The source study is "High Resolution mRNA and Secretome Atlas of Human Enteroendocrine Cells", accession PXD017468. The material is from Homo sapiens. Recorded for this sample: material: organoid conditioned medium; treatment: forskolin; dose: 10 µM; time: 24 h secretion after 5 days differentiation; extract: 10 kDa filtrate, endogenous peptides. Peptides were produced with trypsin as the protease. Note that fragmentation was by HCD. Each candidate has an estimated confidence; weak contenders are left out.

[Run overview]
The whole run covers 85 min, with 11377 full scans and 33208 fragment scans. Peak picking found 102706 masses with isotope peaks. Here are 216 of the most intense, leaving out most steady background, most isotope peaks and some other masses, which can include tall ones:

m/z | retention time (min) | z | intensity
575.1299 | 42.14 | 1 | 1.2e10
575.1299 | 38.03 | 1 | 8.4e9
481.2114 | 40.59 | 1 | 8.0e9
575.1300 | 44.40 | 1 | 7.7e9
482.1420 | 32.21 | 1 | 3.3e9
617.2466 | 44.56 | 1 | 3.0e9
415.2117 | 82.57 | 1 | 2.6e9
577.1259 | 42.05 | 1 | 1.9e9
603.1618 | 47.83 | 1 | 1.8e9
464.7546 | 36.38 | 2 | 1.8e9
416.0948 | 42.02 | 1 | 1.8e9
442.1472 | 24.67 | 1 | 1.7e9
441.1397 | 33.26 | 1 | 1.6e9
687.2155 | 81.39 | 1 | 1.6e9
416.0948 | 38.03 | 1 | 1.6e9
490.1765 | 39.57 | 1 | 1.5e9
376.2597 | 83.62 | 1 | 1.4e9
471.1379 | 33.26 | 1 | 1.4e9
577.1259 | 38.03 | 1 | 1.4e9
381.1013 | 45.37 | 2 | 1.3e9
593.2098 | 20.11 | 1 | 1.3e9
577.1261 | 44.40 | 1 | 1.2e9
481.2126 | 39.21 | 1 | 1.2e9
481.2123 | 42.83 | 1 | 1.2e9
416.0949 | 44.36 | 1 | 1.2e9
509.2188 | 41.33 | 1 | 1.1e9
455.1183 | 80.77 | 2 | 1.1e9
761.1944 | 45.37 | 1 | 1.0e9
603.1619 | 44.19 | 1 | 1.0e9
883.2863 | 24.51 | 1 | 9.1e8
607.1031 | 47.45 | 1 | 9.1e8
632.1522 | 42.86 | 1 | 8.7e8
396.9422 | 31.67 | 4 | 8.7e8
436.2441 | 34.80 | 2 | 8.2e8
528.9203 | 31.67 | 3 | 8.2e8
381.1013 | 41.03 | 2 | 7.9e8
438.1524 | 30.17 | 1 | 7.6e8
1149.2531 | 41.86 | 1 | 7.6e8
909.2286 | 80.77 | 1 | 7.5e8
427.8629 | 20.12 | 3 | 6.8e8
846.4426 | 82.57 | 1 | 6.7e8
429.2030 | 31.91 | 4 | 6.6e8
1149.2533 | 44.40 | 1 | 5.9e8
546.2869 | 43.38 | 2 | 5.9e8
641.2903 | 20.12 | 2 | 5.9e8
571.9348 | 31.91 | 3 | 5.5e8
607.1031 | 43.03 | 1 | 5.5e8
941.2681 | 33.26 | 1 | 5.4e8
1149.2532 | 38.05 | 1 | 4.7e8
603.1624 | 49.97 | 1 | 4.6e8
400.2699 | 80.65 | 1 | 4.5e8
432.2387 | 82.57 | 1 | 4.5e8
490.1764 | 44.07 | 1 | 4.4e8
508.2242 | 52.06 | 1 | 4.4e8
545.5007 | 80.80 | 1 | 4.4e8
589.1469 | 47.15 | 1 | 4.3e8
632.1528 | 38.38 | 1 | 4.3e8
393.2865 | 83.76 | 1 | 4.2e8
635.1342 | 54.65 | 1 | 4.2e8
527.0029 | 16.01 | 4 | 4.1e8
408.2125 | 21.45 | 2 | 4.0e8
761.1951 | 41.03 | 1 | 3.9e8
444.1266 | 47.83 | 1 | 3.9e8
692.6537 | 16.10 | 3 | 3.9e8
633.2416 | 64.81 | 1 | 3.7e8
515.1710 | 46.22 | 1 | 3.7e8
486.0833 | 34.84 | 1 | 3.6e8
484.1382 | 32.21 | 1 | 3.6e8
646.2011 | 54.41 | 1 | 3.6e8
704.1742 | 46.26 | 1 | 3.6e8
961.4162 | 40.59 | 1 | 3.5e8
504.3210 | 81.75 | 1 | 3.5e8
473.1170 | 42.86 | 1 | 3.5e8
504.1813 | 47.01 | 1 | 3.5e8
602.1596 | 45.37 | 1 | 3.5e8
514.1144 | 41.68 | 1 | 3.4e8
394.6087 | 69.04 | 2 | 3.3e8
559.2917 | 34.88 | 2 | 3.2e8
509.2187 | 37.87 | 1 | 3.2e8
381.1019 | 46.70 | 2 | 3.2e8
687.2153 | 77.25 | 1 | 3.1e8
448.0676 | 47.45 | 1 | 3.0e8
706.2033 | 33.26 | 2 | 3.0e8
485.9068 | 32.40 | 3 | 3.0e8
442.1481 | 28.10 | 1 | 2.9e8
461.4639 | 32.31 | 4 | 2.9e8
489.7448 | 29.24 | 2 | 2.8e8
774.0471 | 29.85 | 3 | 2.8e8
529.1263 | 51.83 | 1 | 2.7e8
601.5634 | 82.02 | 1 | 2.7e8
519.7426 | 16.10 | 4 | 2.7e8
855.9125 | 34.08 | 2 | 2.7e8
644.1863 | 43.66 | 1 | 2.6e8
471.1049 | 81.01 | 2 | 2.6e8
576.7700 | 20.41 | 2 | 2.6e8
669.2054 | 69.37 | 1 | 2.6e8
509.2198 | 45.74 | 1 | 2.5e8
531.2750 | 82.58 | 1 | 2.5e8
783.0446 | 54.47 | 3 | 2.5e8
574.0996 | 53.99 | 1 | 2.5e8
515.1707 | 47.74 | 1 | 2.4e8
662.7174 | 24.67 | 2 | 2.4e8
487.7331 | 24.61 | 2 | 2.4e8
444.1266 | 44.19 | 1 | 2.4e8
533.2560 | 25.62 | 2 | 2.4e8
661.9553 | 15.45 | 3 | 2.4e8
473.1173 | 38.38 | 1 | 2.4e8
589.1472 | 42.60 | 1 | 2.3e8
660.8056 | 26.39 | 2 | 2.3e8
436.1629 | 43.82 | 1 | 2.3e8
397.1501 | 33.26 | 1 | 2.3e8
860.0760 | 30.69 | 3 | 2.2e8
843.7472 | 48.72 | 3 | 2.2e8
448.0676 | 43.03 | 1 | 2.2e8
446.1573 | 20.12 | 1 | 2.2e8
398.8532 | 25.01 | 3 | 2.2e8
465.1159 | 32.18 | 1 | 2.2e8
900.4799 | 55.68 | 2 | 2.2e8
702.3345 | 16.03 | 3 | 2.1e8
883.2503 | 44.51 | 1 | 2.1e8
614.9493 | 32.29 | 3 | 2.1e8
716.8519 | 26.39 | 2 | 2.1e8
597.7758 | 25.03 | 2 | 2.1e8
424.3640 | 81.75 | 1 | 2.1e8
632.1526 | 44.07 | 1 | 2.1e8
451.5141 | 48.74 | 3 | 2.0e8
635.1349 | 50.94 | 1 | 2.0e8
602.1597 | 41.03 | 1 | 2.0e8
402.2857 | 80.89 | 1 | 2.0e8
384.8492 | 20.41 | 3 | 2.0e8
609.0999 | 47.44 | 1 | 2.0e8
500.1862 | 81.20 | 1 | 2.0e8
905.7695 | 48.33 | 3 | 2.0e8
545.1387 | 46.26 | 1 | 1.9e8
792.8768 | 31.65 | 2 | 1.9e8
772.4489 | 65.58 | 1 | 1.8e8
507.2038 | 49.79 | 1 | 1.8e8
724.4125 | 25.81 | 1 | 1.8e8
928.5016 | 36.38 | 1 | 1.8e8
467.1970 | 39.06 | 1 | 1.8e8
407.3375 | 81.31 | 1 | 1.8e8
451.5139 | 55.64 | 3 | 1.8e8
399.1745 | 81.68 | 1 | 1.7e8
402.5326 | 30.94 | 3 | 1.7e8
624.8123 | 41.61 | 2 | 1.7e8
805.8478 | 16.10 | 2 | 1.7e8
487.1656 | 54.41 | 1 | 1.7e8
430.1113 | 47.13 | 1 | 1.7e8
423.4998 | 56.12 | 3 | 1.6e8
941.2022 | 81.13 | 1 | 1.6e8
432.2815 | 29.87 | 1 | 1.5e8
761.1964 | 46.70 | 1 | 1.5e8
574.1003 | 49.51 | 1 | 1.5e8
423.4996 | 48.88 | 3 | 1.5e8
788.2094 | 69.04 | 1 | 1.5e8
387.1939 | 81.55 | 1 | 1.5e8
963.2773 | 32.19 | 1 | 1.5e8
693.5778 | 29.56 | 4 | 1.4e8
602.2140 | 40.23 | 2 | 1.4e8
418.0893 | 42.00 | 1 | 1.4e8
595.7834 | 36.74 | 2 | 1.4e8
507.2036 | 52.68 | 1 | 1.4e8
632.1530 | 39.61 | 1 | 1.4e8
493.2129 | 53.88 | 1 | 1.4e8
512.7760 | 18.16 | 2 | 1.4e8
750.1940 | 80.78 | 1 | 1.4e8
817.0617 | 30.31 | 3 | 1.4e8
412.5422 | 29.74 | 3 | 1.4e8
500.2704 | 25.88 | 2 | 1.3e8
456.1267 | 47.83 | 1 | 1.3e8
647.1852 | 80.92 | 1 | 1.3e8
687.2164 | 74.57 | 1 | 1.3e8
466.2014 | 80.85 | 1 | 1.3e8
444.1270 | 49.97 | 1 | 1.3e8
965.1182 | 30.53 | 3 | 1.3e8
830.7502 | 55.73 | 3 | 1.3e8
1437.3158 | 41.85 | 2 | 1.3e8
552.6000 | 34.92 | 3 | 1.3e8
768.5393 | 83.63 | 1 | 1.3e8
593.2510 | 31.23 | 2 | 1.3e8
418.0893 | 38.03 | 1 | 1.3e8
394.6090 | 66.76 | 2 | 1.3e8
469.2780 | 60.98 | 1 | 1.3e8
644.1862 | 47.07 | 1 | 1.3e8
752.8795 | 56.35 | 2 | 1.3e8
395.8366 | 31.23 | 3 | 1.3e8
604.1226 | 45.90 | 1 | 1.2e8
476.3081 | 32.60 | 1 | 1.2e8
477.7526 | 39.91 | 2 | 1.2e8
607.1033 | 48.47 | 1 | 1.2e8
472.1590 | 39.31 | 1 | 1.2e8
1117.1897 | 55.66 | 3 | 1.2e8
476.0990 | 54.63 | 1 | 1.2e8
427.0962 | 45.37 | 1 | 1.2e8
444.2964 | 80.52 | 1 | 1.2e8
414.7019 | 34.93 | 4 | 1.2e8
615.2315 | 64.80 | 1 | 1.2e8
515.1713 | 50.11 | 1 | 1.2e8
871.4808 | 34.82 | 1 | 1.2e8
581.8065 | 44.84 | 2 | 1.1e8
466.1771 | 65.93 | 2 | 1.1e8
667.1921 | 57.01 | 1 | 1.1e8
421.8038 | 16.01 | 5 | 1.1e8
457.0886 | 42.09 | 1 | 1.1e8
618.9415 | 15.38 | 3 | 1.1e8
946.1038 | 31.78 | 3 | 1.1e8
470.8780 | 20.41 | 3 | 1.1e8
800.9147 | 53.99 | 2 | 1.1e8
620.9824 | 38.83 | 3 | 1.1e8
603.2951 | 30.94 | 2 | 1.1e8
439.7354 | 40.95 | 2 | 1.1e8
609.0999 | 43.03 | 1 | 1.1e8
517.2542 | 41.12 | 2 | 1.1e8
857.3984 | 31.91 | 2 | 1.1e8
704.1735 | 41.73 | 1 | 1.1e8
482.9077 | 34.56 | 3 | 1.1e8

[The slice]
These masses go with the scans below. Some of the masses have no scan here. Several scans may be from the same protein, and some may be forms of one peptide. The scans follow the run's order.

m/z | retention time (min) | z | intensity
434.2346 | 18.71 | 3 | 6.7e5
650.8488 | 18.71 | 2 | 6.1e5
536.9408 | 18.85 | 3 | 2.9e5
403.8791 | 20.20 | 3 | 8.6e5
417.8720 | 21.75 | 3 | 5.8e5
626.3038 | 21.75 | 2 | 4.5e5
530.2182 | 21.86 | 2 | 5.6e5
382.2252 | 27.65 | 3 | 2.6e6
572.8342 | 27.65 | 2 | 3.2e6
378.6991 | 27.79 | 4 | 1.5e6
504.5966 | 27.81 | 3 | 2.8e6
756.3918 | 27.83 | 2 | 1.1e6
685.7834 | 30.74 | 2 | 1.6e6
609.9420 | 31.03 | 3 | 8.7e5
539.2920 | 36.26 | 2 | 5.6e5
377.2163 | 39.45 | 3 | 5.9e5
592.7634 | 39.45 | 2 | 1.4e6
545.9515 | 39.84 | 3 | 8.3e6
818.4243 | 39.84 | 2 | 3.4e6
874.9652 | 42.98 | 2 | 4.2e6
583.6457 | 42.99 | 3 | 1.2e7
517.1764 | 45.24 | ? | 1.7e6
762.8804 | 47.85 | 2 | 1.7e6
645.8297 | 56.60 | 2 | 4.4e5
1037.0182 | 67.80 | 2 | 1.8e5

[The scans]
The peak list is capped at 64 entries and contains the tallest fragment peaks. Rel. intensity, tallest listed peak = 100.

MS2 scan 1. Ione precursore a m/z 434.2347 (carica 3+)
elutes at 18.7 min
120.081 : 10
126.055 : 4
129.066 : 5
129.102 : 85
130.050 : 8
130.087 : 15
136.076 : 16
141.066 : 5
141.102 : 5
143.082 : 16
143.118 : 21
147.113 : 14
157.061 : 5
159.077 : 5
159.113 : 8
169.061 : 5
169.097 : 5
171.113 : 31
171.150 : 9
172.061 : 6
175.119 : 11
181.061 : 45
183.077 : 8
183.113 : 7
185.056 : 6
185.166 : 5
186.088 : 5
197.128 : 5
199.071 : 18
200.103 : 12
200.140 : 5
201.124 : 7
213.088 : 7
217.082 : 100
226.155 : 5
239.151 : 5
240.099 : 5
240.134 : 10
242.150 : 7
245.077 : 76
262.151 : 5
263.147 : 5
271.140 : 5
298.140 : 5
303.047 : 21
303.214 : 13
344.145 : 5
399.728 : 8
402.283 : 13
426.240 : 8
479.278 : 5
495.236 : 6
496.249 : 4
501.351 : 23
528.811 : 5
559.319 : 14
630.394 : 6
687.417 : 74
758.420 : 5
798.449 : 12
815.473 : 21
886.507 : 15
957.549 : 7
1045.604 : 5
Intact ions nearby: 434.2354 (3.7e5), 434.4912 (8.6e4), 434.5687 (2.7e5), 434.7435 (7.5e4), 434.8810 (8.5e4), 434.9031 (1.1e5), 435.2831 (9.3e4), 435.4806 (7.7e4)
Peak assignments:
m/z 147.11: y1+
m/z 303.21: y2+
m/z 402.28: y3+
m/z 501.35: y4+
m/z 630.39: y5+
m/z 687.42: y6+
m/z 815.47: y7+
m/z 886.51: y8+
m/z 957.55: y9+
m/z 479.28: y9++
m/z 528.81: y10++
m/z 245.08: b2+
m/z 344.15: b3+
m/z 129.10: y1-H2O+
m/z 130.09: y1-NH3+
m/z 798.45: y7-NH3+
m/z 399.73: y7-NH3++
m/z 217.08: a2+
m/z 143.08: int(AA)
m/z 143.12: int(VA-CO)
m/z 171.11: int(VA)
m/z 186.09: int(QG)
m/z 200.10: int(AQ)
m/z 242.15: int(VAA)
m/z 271.14: int(AAQ)
Match: DEVAAQGEVVRK
Confidence: 99%
Other contenders: -
Protein: Bifunctional glutamate/proline--tRNA ligase (EPRS1, P07814)

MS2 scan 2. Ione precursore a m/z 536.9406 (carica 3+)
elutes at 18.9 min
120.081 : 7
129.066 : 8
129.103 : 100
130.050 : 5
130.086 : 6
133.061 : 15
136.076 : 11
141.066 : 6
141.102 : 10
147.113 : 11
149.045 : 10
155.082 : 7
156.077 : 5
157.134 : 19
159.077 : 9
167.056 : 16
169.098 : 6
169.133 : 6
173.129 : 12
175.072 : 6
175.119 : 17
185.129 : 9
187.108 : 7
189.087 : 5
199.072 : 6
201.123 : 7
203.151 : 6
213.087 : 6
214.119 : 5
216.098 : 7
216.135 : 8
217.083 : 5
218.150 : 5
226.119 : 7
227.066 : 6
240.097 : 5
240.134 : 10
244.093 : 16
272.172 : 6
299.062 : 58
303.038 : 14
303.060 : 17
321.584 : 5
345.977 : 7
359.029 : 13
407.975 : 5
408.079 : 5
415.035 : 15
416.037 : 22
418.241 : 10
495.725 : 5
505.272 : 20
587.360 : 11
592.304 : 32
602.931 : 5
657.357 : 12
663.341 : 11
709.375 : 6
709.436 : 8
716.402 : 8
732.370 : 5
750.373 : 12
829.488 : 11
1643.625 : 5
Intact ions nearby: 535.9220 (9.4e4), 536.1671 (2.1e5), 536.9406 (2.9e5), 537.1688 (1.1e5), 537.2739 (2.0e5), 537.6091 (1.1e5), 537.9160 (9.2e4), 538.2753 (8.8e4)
Peak assignments:
m/z 203.15: y1+
m/z 418.24: y3+
m/z 505.27: y4+
m/z 592.30: y5+
m/z 663.34: y6+
m/z 750.37: y7+
m/z 185.13: b2+
m/z 657.36: b6+
m/z 732.37: y7-H2O+
m/z 157.13: a2+
Match: ALSKQEMASASSSQR[+28.0313]
Confidence: 80%
Other contenders: other 20%
Protein: Heterogeneous nuclear ribonucleoprotein A1 (HNRNPA1, P09651) (or a close relative), if the peptide is right

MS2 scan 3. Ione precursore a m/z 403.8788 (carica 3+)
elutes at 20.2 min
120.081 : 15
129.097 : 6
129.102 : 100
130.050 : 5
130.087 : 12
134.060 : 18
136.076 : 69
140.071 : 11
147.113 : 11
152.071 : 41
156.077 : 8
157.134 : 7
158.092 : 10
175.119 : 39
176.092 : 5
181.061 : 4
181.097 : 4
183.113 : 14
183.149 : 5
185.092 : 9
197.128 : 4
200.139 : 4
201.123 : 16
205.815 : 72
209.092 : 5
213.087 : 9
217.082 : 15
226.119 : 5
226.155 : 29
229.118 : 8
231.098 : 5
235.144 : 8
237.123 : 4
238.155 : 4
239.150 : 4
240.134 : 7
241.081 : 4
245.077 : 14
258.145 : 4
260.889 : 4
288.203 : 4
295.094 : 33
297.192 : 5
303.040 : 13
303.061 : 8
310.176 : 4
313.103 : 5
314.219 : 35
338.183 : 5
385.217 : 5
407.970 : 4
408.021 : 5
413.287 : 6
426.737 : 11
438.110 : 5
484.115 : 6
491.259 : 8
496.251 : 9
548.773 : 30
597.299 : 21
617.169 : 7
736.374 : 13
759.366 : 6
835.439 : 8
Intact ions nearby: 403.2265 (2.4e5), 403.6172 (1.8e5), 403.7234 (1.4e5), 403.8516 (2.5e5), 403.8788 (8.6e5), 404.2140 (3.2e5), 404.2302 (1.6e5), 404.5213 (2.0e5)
Peak assignments:
m/z 175.12: y1+
m/z 338.18: y2+
m/z 496.25: y4+
m/z 597.30: y5+
m/z 426.74: y7++
m/z 491.26: y8++
m/z 548.77: y9++
m/z 229.12: b2+
m/z 158.09: y1-NH3+
m/z 736.37: y6-NH3+
m/z 835.44: y7-NH3+
m/z 201.12: a2+
m/z 385.22: int(EVR)
m/z 136.08: imm Y
Match: IDEVRTGTYR
Confidence: 99%
Other contenders: -
Protein: Tubulin alpha-1A chain (TUBA1A, Q71U36) (or a close relative)

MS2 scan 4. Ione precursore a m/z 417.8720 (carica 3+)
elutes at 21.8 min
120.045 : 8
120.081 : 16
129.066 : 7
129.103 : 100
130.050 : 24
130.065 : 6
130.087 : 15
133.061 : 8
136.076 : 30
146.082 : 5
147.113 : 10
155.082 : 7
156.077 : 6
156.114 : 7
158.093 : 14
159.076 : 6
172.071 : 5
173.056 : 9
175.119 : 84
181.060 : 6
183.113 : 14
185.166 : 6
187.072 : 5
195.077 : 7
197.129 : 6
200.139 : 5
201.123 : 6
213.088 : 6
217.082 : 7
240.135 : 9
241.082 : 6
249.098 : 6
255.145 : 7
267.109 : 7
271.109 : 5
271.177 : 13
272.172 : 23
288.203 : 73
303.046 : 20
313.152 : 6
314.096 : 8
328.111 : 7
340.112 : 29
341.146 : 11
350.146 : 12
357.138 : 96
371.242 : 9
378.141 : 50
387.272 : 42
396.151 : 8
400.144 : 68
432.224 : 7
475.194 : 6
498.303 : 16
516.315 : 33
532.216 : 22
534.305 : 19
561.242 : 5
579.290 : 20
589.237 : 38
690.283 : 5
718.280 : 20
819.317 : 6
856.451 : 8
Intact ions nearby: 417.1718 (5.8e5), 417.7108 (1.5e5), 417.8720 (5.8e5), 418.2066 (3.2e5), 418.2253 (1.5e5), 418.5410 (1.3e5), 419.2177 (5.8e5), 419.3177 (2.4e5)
Peak assignments:
m/z 175.12: y1+
m/z 288.20: y2+
m/z 387.27: y3+
m/z 516.32: y4+
m/z 856.45: y8+
m/z 396.15: b3+
m/z 158.09: y1-NH3+
m/z 271.18: y2-NH3+
m/z 498.30: y4-H2O+
m/z 241.08: b2-H2O+
m/z 378.14: b3-H2O+
m/z 475.19: b4-H2O+
m/z 532.22: b5-H2O+
m/z 589.24: b6-H2O+
m/z 718.28: b7-H2O+
m/z 341.15: int(PGGE)
Match: EEHPGGEEVLR
Confidence: 99%
Other contenders: -
Protein: Cytochrome b5 (CYB5A, P00167)

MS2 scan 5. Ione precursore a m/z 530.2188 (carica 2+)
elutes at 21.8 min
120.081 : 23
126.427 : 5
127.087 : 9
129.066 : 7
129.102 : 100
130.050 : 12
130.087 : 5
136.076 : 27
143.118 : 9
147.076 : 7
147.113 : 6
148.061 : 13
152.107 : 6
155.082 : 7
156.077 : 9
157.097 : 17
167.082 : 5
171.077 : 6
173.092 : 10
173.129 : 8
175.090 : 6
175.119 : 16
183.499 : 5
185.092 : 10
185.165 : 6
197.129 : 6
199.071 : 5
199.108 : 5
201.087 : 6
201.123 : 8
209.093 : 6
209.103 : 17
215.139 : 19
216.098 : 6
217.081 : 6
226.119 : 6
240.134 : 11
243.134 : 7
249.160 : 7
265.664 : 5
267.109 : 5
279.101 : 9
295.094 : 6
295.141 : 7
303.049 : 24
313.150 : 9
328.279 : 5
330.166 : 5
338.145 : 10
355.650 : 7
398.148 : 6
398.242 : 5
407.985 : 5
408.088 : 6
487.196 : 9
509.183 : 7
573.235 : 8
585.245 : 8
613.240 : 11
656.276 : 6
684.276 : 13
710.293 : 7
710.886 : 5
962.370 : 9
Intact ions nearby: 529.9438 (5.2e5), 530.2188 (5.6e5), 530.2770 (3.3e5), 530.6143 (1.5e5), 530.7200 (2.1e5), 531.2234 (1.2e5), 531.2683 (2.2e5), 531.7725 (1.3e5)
Peak assignments:
m/z 148.06: y1+
m/z 279.10: y2+
m/z 487.20: y4+
m/z 962.37: y8+
m/z 185.09: b2+
m/z 313.15: b3+
m/z 573.24: b5+
m/z 710.29: b6+
m/z 355.65: b6++
m/z 130.05: y1-H2O+
m/z 167.08: b2-H2O+
m/z 295.14: b3-H2O+
m/z 157.10: a2+
Match: PSQMEHAME
Confidence: 99%
Other contenders: -
Protein: Protein S100-A10 (S100A10, P60903)

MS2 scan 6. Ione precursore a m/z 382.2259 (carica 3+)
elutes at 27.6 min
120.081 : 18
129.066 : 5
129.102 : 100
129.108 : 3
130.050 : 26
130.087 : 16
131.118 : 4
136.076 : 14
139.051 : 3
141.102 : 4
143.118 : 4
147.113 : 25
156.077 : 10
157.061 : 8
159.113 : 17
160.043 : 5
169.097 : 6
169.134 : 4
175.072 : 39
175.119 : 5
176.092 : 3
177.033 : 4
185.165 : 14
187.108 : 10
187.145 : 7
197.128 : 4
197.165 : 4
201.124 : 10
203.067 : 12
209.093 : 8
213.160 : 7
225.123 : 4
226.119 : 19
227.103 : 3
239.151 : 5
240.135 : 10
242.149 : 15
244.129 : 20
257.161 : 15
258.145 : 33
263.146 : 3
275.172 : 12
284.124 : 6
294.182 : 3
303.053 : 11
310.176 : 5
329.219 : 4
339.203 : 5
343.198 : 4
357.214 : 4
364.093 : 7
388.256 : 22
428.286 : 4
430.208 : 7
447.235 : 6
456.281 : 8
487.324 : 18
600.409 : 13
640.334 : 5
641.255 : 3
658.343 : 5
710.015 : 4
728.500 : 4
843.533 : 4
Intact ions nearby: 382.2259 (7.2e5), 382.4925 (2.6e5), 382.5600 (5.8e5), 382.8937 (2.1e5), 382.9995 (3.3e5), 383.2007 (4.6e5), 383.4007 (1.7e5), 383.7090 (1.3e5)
Peak assignments:
m/z 147.11: y1+
m/z 275.17: y2+
m/z 388.26: y3+
m/z 487.32: y4+
m/z 600.41: y5+
m/z 728.50: y6+
m/z 843.53: y7+
m/z 203.07: b2+
m/z 658.34: b6+
m/z 129.10: y1-H2O+
m/z 130.09: y1-NH3+
m/z 257.16: y2-H2O+
m/z 258.15: y2-NH3+
m/z 284.12: b3-H2O+
m/z 640.33: b6-H2O+
m/z 175.07: a2+
m/z 343.20: int(VDK)
m/z 357.21: int(DKI)
m/z 456.28: int(VDKI)
Match: DSVDKIVIQK
Confidence: 99%
Other contenders: -
Protein: Heterogeneous nuclear ribonucleoprotein A1 (HNRNPA1, P09651) (or a close relative)

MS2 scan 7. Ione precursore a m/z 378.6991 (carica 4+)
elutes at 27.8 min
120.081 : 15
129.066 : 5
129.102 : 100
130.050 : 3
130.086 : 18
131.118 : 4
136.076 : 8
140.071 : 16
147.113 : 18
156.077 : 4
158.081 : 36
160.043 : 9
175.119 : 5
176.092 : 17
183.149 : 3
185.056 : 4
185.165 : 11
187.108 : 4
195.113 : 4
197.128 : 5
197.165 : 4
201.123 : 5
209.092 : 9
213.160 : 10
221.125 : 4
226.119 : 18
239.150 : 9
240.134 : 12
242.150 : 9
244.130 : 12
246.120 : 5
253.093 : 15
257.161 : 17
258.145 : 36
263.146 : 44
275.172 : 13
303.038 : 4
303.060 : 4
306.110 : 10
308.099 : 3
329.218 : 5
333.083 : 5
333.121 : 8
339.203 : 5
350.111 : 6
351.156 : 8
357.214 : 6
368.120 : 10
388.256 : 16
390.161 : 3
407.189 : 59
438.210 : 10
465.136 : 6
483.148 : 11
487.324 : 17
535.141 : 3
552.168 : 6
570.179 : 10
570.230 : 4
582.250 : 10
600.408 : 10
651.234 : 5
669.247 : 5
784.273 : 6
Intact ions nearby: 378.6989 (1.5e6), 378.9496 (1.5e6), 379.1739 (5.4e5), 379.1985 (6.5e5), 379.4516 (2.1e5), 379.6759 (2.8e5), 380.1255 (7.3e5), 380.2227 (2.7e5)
Against scan 6, this peptide measures about 367.11 Da heavier. Shared peaks include scan 6's y1+, y2+, y3+, y4+ and y5+. Shifted by that mass: that scan's b2+ to 570.18 (b5+ here).
Peak assignments:
m/z 147.11: y1+
m/z 275.17: y2+
m/z 388.26: y3+
m/z 487.32: y4+
m/z 600.41: y5+
m/z 368.12: b3+
m/z 483.15: b4+
m/z 570.18: b5+
m/z 669.25: b6+
m/z 784.27: b7+
m/z 129.10: y1-H2O+
m/z 130.09: y1-NH3+
m/z 257.16: y2-H2O+
m/z 258.15: y2-NH3+
m/z 350.11: b3-H2O+
m/z 465.14: b4-H2O+
m/z 552.17: b5-H2O+
m/z 651.23: b6-H2O+
m/z 357.21: int(DKI)
Match: DDHDSVDKIVIQK
Confidence: 99%
Other contenders: -
Protein: Heterogeneous nuclear ribonucleoprotein A1 (HNRNPA1, P09651) (or a close relative)

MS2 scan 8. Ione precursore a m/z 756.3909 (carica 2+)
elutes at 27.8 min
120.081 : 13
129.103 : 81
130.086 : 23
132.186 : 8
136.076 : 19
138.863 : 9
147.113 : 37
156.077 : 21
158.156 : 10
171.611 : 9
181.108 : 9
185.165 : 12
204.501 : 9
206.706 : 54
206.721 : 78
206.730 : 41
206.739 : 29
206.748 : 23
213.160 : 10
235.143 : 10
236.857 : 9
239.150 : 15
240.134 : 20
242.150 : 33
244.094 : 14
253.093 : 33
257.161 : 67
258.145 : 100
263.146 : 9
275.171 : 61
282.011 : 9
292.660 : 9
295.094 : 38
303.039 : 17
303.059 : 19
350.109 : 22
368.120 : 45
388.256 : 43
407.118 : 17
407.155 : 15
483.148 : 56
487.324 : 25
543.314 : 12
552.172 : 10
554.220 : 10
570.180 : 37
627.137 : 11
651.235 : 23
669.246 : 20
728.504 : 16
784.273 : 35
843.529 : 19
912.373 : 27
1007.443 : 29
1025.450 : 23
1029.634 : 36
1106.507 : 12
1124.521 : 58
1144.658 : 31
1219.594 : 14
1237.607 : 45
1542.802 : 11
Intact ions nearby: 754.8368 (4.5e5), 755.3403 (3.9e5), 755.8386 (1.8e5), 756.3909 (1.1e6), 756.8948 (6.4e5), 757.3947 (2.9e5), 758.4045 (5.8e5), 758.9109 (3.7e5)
Same neutral mass as scan 7, at another charge and at about the same time. Shared peaks include scan 7's b4+, b5+, b6+, b7+, y1+, y2+, y3+ and y4+.
Peak assignments:
m/z 147.11: y1+
m/z 275.17: y2+
m/z 388.26: y3+
m/z 487.32: y4+
m/z 728.50: y6+
m/z 843.53: y7+
m/z 1029.63: y9+
m/z 1144.66: y10+
m/z 368.12: b3+
m/z 483.15: b4+
m/z 570.18: b5+
m/z 669.25: b6+
m/z 784.27: b7+
m/z 912.37: b8+
m/z 1025.45: b9+
m/z 1124.52: b10+
m/z 1237.61: b11+
m/z 129.10: y1-H2O+
m/z 130.09: y1-NH3+
m/z 257.16: y2-H2O+
m/z 258.15: y2-NH3+
m/z 350.11: b3-H2O+
m/z 552.17: b5-H2O+
m/z 651.24: b6-H2O+
m/z 1007.44: b9-H2O+
m/z 1106.51: b10-H2O+
m/z 1219.59: b11-H2O+
m/z 185.17: int(IV-CO)
m/z 213.16: int(IV)
m/z 242.15: int(IQ)
m/z 253.09: int(DH)
Match: DDHDSVDKIVIQK
Confidence: 99%
Other contenders: -
Protein: Heterogeneous nuclear ribonucleoprotein A1 (HNRNPA1, P09651) (or a close relative)

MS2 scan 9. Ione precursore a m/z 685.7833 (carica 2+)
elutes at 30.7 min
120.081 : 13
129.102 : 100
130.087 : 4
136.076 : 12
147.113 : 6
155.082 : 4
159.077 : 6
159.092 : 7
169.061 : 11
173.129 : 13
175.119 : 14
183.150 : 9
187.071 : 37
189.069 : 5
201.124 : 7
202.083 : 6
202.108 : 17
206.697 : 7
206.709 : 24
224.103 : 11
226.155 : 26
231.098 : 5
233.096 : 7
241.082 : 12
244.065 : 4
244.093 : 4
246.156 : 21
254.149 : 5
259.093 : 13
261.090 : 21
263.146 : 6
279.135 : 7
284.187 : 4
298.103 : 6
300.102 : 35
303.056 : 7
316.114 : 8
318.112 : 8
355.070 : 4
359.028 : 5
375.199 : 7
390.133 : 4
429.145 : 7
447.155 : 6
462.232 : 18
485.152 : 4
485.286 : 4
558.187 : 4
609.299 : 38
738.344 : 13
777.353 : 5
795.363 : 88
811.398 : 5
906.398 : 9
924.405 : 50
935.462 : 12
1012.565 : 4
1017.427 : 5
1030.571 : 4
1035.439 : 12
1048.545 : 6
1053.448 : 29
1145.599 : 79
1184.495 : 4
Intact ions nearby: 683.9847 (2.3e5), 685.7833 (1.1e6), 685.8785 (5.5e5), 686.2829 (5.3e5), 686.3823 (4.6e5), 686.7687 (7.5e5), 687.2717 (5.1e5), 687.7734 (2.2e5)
Peak assignments:
m/z 175.12: y1+
m/z 246.16: y2+
m/z 375.20: y3+
m/z 462.23: y4+
m/z 609.30: y5+
m/z 738.34: y6+
m/z 795.36: y7+
m/z 924.41: y8+
m/z 1053.45: y9+
m/z 1184.50: y10+
m/z 187.07: b2+
m/z 318.11: b3+
m/z 447.16: b4+
m/z 777.35: y7-H2O+
m/z 906.40: y8-H2O+
m/z 1035.44: y9-H2O+
m/z 169.06: b2-H2O+
m/z 300.10: b3-H2O+
m/z 429.15: b4-H2O+
m/z 558.19: b5-H2O+
m/z 159.08: a2+
m/z 189.07: int(GM)
m/z 231.10: int(EE-CO)
m/z 233.10: int(ME-CO)
m/z 241.08: int(EE-H2O)
m/z 259.09: int(EE)
m/z 261.09: int(ME)
m/z 298.10: int(EEG-H2O)
m/z 316.11: int(EEG)
m/z 390.13: int(MEE)
m/z 120.08: imm F
Match: EGMEEGEFSEAR
Confidence: 99%
Other contenders: -
Protein: Tubulin alpha-1A chain (TUBA1A, Q71U36) (or a close relative)

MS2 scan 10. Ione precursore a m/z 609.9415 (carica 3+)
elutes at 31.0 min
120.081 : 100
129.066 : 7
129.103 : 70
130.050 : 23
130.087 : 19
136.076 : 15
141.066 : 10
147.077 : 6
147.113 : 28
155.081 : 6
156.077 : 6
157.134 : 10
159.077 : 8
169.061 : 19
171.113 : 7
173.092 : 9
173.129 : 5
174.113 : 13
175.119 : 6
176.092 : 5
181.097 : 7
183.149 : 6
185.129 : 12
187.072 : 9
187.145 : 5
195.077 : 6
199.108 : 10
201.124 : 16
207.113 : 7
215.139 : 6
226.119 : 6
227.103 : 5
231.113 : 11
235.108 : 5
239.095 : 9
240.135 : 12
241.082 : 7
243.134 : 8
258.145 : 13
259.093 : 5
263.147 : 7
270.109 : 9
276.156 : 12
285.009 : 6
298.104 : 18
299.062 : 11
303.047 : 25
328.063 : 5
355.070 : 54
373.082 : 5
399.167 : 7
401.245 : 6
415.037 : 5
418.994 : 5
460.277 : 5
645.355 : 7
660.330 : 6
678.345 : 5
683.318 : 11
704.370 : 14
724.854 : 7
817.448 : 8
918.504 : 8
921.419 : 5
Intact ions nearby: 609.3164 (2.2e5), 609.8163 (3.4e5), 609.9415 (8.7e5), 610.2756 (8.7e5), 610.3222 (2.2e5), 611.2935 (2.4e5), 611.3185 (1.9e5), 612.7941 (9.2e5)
Peak assignments:
m/z 147.11: y1+
m/z 276.16: y2+
m/z 460.28: y4+
m/z 678.35: y6+
m/z 683.32: y12++
m/z 187.07: b2+
m/z 129.10: y1-H2O+
m/z 130.09: y1-NH3+
m/z 258.15: y2-H2O+
m/z 169.06: b2-H2O+
m/z 298.10: b3-H2O+
m/z 159.08: a2+
m/z 120.08: imm F
Match: EGEFSEAREDM[+15.9949]AALEK
Confidence: 90%
Other contenders: -
Protein: Tubulin alpha-1A chain (TUBA1A, Q71U36) (or a close relative)

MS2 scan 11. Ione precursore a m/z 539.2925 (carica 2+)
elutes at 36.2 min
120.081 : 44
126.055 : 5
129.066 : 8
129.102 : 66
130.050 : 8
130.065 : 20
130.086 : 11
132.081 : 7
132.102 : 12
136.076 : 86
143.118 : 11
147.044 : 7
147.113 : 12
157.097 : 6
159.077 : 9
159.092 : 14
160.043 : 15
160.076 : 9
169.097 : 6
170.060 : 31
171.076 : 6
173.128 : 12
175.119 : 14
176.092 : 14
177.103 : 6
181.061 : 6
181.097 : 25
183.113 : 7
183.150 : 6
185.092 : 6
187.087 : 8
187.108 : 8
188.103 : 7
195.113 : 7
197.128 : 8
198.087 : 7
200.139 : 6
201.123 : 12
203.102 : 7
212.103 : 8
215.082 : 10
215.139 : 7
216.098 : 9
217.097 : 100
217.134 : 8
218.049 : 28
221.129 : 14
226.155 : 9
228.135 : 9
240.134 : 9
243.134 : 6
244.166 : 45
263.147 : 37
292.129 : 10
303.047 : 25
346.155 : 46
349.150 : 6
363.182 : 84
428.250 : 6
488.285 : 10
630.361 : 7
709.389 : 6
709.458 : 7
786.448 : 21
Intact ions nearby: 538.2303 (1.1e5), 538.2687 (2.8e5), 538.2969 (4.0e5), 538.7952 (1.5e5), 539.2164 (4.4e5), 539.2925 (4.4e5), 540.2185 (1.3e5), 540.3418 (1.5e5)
Peak assignments:
m/z 147.11: y1+
m/z 244.17: y2+
m/z 488.29: y4+
m/z 630.36: y6+
m/z 786.45: y8+
m/z 292.13: b2+
m/z 349.15: b3+
m/z 129.10: y1-H2O+
m/z 130.09: y1-NH3+
m/z 226.16: y2-H2O+
m/z 228.14: int(GVA)
m/z 240.13: int(AAP)
m/z 120.08: imm F
m/z 136.08: imm Y
Match: YQGVAAPFPK
Confidence: 80%
Other contenders: other 20%
Protein: Neurosecretory protein VGF (VGF, O15240), if the peptide is right

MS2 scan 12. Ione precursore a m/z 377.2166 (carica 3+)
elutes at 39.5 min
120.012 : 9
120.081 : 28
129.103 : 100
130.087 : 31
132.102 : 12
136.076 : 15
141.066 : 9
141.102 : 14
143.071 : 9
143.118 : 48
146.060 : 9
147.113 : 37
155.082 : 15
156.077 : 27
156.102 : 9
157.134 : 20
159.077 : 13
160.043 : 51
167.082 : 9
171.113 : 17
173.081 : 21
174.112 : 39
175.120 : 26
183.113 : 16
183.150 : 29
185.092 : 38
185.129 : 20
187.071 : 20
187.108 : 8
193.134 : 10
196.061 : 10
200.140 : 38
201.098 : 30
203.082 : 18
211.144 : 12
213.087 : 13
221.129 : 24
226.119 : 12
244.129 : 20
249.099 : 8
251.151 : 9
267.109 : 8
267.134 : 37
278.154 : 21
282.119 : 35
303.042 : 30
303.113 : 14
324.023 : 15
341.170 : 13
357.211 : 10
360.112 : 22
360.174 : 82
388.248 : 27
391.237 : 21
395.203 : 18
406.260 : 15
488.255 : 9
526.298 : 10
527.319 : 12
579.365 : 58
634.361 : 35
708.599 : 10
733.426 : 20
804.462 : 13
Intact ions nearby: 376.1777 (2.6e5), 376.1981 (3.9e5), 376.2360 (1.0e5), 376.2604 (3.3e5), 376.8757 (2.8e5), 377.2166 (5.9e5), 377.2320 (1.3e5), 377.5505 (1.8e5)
Peak assignments:
m/z 147.11: y1+
m/z 278.15: y2+
m/z 391.24: y3+
m/z 634.36: y5+
m/z 733.43: y6+
m/z 804.46: y7+
m/z 213.09: b2+
m/z 129.10: y1-H2O+
m/z 130.09: y1-NH3+
m/z 185.09: a2+
Match: DPLAVDKIMK
Confidence: 99%
Other contenders: -
Protein: Protein S100-A10 (S100A10, P60903)

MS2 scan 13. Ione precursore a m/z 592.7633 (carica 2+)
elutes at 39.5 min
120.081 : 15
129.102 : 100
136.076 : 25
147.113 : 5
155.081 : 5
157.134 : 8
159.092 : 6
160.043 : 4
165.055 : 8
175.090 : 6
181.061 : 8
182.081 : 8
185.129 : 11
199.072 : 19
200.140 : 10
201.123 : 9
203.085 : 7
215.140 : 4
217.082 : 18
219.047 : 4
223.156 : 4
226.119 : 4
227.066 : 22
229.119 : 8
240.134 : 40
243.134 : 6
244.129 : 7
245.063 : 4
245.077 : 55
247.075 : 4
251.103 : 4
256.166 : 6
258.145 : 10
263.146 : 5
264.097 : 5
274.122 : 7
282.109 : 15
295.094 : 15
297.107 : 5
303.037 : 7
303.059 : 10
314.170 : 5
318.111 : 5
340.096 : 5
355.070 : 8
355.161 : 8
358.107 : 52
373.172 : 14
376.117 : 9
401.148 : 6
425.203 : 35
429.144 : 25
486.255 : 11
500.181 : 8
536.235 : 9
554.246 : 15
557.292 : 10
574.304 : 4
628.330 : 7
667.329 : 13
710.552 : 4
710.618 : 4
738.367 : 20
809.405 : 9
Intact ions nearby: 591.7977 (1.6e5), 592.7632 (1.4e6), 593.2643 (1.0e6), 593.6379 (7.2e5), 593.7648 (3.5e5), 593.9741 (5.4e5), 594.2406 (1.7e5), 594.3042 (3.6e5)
Peak assignments:
m/z 182.08: y1+
m/z 297.11: y2+
m/z 425.20: y3+
m/z 554.25: y4+
m/z 667.33: y5+
m/z 738.37: y6+
m/z 809.41: y7+
m/z 245.08: b2+
m/z 376.12: b3+
m/z 536.24: y4-H2O+
m/z 227.07: b2-H2O+
m/z 358.11: b3-H2O+
m/z 429.14: b4-H2O+
m/z 500.18: b5-H2O+
m/z 217.08: a2+
m/z 157.13: int(AL-CO)
m/z 175.09: int(MA-CO)
m/z 185.13: int(AL)
m/z 203.09: int(MA)
m/z 215.14: int(LE-CO)
m/z 240.13: int(EK-H2O)
m/z 243.13: int(LE)
m/z 244.13: int(KD)
m/z 247.08: int(DM)
m/z 256.17: int(AAL)
m/z 258.15: int(EK)
m/z 274.12: int(MAA)
m/z 314.17: int(ALE)
m/z 318.11: int(DMA)
m/z 355.16: int(EKD-H2O)
m/z 373.17: int(EKD)
m/z 486.26: int(LEKD)
m/z 136.08: imm Y
Match: EDMAALEKDY
Confidence: 99%
Other contenders: -
Protein: Tubulin alpha-1A chain (TUBA1A, Q71U36) (or a close relative)

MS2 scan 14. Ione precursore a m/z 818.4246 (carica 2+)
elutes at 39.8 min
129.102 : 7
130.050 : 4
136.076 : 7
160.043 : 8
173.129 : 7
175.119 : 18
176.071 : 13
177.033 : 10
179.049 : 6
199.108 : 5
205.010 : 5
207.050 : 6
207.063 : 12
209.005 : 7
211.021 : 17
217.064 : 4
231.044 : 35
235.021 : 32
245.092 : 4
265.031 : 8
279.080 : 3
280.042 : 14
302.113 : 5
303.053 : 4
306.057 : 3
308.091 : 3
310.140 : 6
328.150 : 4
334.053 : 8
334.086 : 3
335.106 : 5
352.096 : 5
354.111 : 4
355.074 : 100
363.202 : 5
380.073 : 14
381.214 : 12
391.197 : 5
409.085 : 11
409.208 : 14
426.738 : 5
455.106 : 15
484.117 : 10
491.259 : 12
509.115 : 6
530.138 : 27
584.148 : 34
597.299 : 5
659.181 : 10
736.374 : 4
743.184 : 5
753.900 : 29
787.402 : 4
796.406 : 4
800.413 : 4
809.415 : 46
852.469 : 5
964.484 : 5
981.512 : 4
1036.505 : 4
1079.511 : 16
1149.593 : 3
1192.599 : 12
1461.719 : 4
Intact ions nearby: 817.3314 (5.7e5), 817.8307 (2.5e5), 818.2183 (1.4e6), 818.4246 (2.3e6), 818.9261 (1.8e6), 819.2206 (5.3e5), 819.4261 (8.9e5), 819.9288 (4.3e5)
Against scan 3, this peptide measures about 426.22 Da heavier. Shared peaks include scan 3's y1+, y5+, y7++ and y8++.
Peak assignments:
m/z 175.12: y1+
m/z 597.30: y5+
m/z 852.47: y7+
m/z 426.74: y7++
m/z 981.51: y8+
m/z 491.26: y8++
m/z 753.90: y13++
m/z 328.15: b3+
m/z 1461.72: b13+
m/z 736.37: y6-NH3+
m/z 964.48: y8-NH3+
m/z 1079.51: y9-NH3+
m/z 1192.60: y10-NH3+
m/z 310.14: b3-H2O+
m/z 409.21: b4-H2O+
m/z 199.11: a2+
m/z 809.42: parent-H2O++
m/z 136.08: imm Y
Match: EPTVIDEVRTGTYR
Confidence: 90%
Other contenders: -
Protein: Tubulin alpha-1A chain (TUBA1A, Q71U36) (or a close relative)

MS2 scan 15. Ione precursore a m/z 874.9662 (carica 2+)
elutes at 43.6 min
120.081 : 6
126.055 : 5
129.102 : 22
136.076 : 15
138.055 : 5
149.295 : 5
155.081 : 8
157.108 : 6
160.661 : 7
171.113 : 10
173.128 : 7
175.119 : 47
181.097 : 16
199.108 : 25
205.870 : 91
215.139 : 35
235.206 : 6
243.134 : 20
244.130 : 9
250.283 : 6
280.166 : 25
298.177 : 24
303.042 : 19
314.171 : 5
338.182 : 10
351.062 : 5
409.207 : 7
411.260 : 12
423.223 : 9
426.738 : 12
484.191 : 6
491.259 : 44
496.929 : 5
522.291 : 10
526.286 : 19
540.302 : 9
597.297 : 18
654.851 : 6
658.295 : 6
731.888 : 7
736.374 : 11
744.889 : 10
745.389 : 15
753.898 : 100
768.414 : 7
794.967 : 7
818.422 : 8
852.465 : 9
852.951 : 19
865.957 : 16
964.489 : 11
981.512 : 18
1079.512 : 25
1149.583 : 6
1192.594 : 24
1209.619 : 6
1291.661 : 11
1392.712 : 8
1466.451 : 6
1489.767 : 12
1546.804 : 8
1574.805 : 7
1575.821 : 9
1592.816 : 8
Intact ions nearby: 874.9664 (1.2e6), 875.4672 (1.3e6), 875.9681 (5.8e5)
Compared with scan 14, the neutral mass is about 113.08 Da heavier. Shared peaks include scan 14's y1+, y5+, y7+, y7++, y8+, y8++ and y13++. Shifted by that mass: that scan's b13+ to 1574.81 (b14+ here).
Peak assignments:
m/z 175.12: y1+
m/z 338.18: y2+
m/z 597.30: y5+
m/z 852.47: y7+
m/z 426.74: y7++
m/z 981.51: y8+
m/z 491.26: y8++
m/z 1209.62: y10+
m/z 654.85: y11++
m/z 753.90: y13++
m/z 818.42: y14++
m/z 243.13: b2+
m/z 540.30: b5+
m/z 768.41: b7+
m/z 1574.81: b14+
m/z 157.11: y1-H2O+
m/z 736.37: y6-NH3+
m/z 964.49: y8-NH3+
m/z 1079.51: y9-NH3+
m/z 1192.59: y10-NH3+
m/z 1291.66: y11-NH3+
m/z 1392.71: y12-NH3+
m/z 1489.77: y13-NH3+
m/z 744.89: y13-H2O++
m/z 745.39: y13-NH3++
m/z 423.22: b4-H2O+
m/z 522.29: b5-H2O+
m/z 215.14: a2+
m/z 1546.80: a14+
m/z 865.96: parent-H2O++
m/z 171.11: int(PT-CO)
m/z 181.10: int(PT-H2O)
m/z 199.11: int(PT)
m/z 280.17: int(PTV-H2O)
m/z 298.18: int(PTV)
m/z 411.26: int(PTVI)
m/z 526.29: int(PTVID)
m/z 136.08: imm Y
m/z 1575.82: b14+ M+1
Match: LEPTVIDEVRTGTYR
Confidence: 99%
Other contenders: -
Protein: Tubulin alpha-1A chain (TUBA1A, Q71U36) (or a close relative)

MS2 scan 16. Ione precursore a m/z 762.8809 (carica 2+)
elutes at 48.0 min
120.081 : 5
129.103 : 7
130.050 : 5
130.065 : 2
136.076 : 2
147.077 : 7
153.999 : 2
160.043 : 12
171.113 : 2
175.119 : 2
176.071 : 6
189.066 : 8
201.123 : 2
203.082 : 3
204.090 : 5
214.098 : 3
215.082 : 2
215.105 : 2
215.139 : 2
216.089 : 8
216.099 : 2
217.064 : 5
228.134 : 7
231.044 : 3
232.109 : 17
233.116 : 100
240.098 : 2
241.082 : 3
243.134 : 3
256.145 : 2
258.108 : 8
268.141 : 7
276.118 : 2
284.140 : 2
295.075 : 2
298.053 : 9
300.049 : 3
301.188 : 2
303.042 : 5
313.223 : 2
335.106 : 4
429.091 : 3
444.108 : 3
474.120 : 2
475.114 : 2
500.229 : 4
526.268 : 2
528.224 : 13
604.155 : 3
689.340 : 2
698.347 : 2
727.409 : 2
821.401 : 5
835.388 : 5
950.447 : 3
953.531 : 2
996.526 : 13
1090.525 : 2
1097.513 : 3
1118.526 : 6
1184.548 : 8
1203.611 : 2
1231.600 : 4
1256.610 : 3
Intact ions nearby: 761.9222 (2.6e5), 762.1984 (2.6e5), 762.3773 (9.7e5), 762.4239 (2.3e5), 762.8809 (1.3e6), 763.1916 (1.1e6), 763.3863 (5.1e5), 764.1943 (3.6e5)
Peak assignments:
m/z 175.12: y1+
m/z 821.40: y7+
m/z 950.45: y8+
m/z 1097.51: y9+
m/z 1184.55: y10+
m/z 171.11: b2+
m/z 228.13: b3+
m/z 120.08: imm F
Match: IGGLSFETTDESLR
Confidence: 90%
Other contenders: -
Protein: Heterogeneous nuclear ribonucleoprotein A1 (HNRNPA1, P09651) (or a close relative)

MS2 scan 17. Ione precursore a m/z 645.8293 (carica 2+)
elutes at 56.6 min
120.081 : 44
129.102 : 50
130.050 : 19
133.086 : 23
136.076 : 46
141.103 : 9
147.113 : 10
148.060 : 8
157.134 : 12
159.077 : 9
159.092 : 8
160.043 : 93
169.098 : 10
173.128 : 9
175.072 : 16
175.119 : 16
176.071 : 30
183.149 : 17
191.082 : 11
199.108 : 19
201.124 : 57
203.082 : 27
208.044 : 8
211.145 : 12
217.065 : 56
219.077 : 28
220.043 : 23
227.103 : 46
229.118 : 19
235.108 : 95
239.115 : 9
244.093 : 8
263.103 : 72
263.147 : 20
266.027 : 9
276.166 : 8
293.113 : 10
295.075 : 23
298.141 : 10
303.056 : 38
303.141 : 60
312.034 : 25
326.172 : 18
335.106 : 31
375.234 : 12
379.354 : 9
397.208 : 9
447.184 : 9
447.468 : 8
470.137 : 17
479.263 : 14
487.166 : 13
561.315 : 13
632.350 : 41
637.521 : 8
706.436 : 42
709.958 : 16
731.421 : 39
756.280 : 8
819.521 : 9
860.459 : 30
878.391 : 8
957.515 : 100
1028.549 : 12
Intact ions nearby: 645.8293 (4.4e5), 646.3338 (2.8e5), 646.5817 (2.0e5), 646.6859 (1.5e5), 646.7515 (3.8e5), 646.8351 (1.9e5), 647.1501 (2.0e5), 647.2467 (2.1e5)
Peak assignments:
m/z 175.12: y1+
m/z 276.17: y2+
m/z 375.23: y3+
m/z 561.32: y4+
m/z 632.35: y5+
m/z 731.42: y6+
m/z 860.46: y7+
m/z 957.52: y8+
m/z 479.26: y8++
m/z 1028.55: y9+
m/z 263.10: b2+
m/z 235.11: a2+
m/z 298.14: int(APE)
m/z 326.17: int(PEV)
m/z 397.21: int(APEV)
m/z 120.08: imm F
m/z 159.09: imm W
Match: DFAPEVAWVTR
Confidence: 99%
Other contenders: -
Protein: Bifunctional glutamate/proline--tRNA ligase (EPRS1, P07814)

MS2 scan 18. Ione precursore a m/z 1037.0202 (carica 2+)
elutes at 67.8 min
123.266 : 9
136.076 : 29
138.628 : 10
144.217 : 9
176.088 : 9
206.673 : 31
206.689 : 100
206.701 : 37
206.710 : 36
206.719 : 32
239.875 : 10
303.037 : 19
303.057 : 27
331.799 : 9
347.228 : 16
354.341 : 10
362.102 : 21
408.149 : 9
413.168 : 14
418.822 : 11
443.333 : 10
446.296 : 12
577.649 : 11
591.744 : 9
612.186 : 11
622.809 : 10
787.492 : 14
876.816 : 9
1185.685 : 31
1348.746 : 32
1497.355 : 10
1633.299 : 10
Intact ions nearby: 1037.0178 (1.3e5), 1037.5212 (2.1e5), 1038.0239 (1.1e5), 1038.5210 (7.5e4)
Peak assignments:
m/z 347.23: y3+
m/z 446.30: y4+
m/z 787.49: y7+
m/z 1185.69: y12+
m/z 1348.75: y13+
m/z 362.10: b3+
m/z 136.08: imm Y
Match: DDMYSLYGGNAVVELVTVK
Confidence: 90%
Other contenders: -
Protein: Renin receptor (ATP6AP2, O75787)

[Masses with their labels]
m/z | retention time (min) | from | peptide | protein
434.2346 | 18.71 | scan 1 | DEVAAQGEVVRK | EPRS1
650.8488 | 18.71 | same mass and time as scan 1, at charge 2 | DEVAAQGEVVRK | EPRS1
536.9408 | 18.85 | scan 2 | ALSKQEMASASSSQR[+28.0313] (uncertain) | HNRNPA1 (or a close relative), if the peptide is right
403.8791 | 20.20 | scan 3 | IDEVRTGTYR | TUBA1A (or a close relative)
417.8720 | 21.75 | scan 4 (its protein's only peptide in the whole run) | EEHPGGEEVLR | CYB5A (rests on one peptide)
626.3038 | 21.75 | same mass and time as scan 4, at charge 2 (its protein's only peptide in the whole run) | EEHPGGEEVLR | CYB5A (rests on one peptide)
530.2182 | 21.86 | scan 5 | PSQMEHAME | S100A10
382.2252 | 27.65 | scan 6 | DSVDKIVIQK | HNRNPA1 (or a close relative)
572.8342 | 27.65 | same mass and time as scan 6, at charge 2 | DSVDKIVIQK | HNRNPA1 (or a close relative)
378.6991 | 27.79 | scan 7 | DDHDSVDKIVIQK | HNRNPA1 (or a close relative)
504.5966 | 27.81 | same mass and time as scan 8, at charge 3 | DDHDSVDKIVIQK | HNRNPA1 (or a close relative)
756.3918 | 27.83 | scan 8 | DDHDSVDKIVIQK | HNRNPA1 (or a close relative)
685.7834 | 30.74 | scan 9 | EGMEEGEFSEAR | TUBA1A (or a close relative)
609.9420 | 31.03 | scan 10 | EGEFSEAREDM[+15.9949]AALEK | TUBA1A (or a close relative)
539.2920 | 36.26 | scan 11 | YQGVAAPFPK (uncertain) | VGF, if the peptide is right
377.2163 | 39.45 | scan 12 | DPLAVDKIMK | S100A10
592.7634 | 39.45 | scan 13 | EDMAALEKDY | TUBA1A (or a close relative)
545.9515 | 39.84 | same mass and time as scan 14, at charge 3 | EPTVIDEVRTGTYR | TUBA1A (or a close relative)
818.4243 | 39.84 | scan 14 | EPTVIDEVRTGTYR | TUBA1A (or a close relative)
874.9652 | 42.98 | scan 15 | LEPTVIDEVRTGTYR | TUBA1A (or a close relative)
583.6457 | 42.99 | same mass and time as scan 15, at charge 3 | LEPTVIDEVRTGTYR | TUBA1A (or a close relative)
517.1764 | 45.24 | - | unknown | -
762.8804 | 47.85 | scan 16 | IGGLSFETTDESLR | HNRNPA1 (or a close relative)
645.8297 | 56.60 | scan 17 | DFAPEVAWVTR | EPRS1
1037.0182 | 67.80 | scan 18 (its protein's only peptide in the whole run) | DDMYSLYGGNAVVELVTVK | ATP6AP2 (rests on one peptide)

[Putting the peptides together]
- Scans 1 and 17: 2 peptides of Bifunctional glutamate/proline--tRNA ligase (EPRS1, P07814). These scans cover residues 828-839 and 1096-1106 of its 1512 residues.
- Scans 3, 9, 10, 13, 14 and 15: 6 peptides of Tubulin alpha-1A chain (TUBA1A, Q71U36). These scans cover residues 70-84 and 411-432 of its 451 residues. Each could also come from a close relative.
- Scans 5 and 12: 2 peptides of Protein S100-A10 (S100A10, P60903). These scans cover residues 2-10 and 48-57 of its 97 residues.
- Scans 6, 7, 8 and 16: 3 peptides of Heterogeneous nuclear ribonucleoprotein A1 (HNRNPA1, P09651). These scans cover residues 18-31 and 154-166 of its 372 residues. Each could also come from a close relative. Scan 2 may belong here too.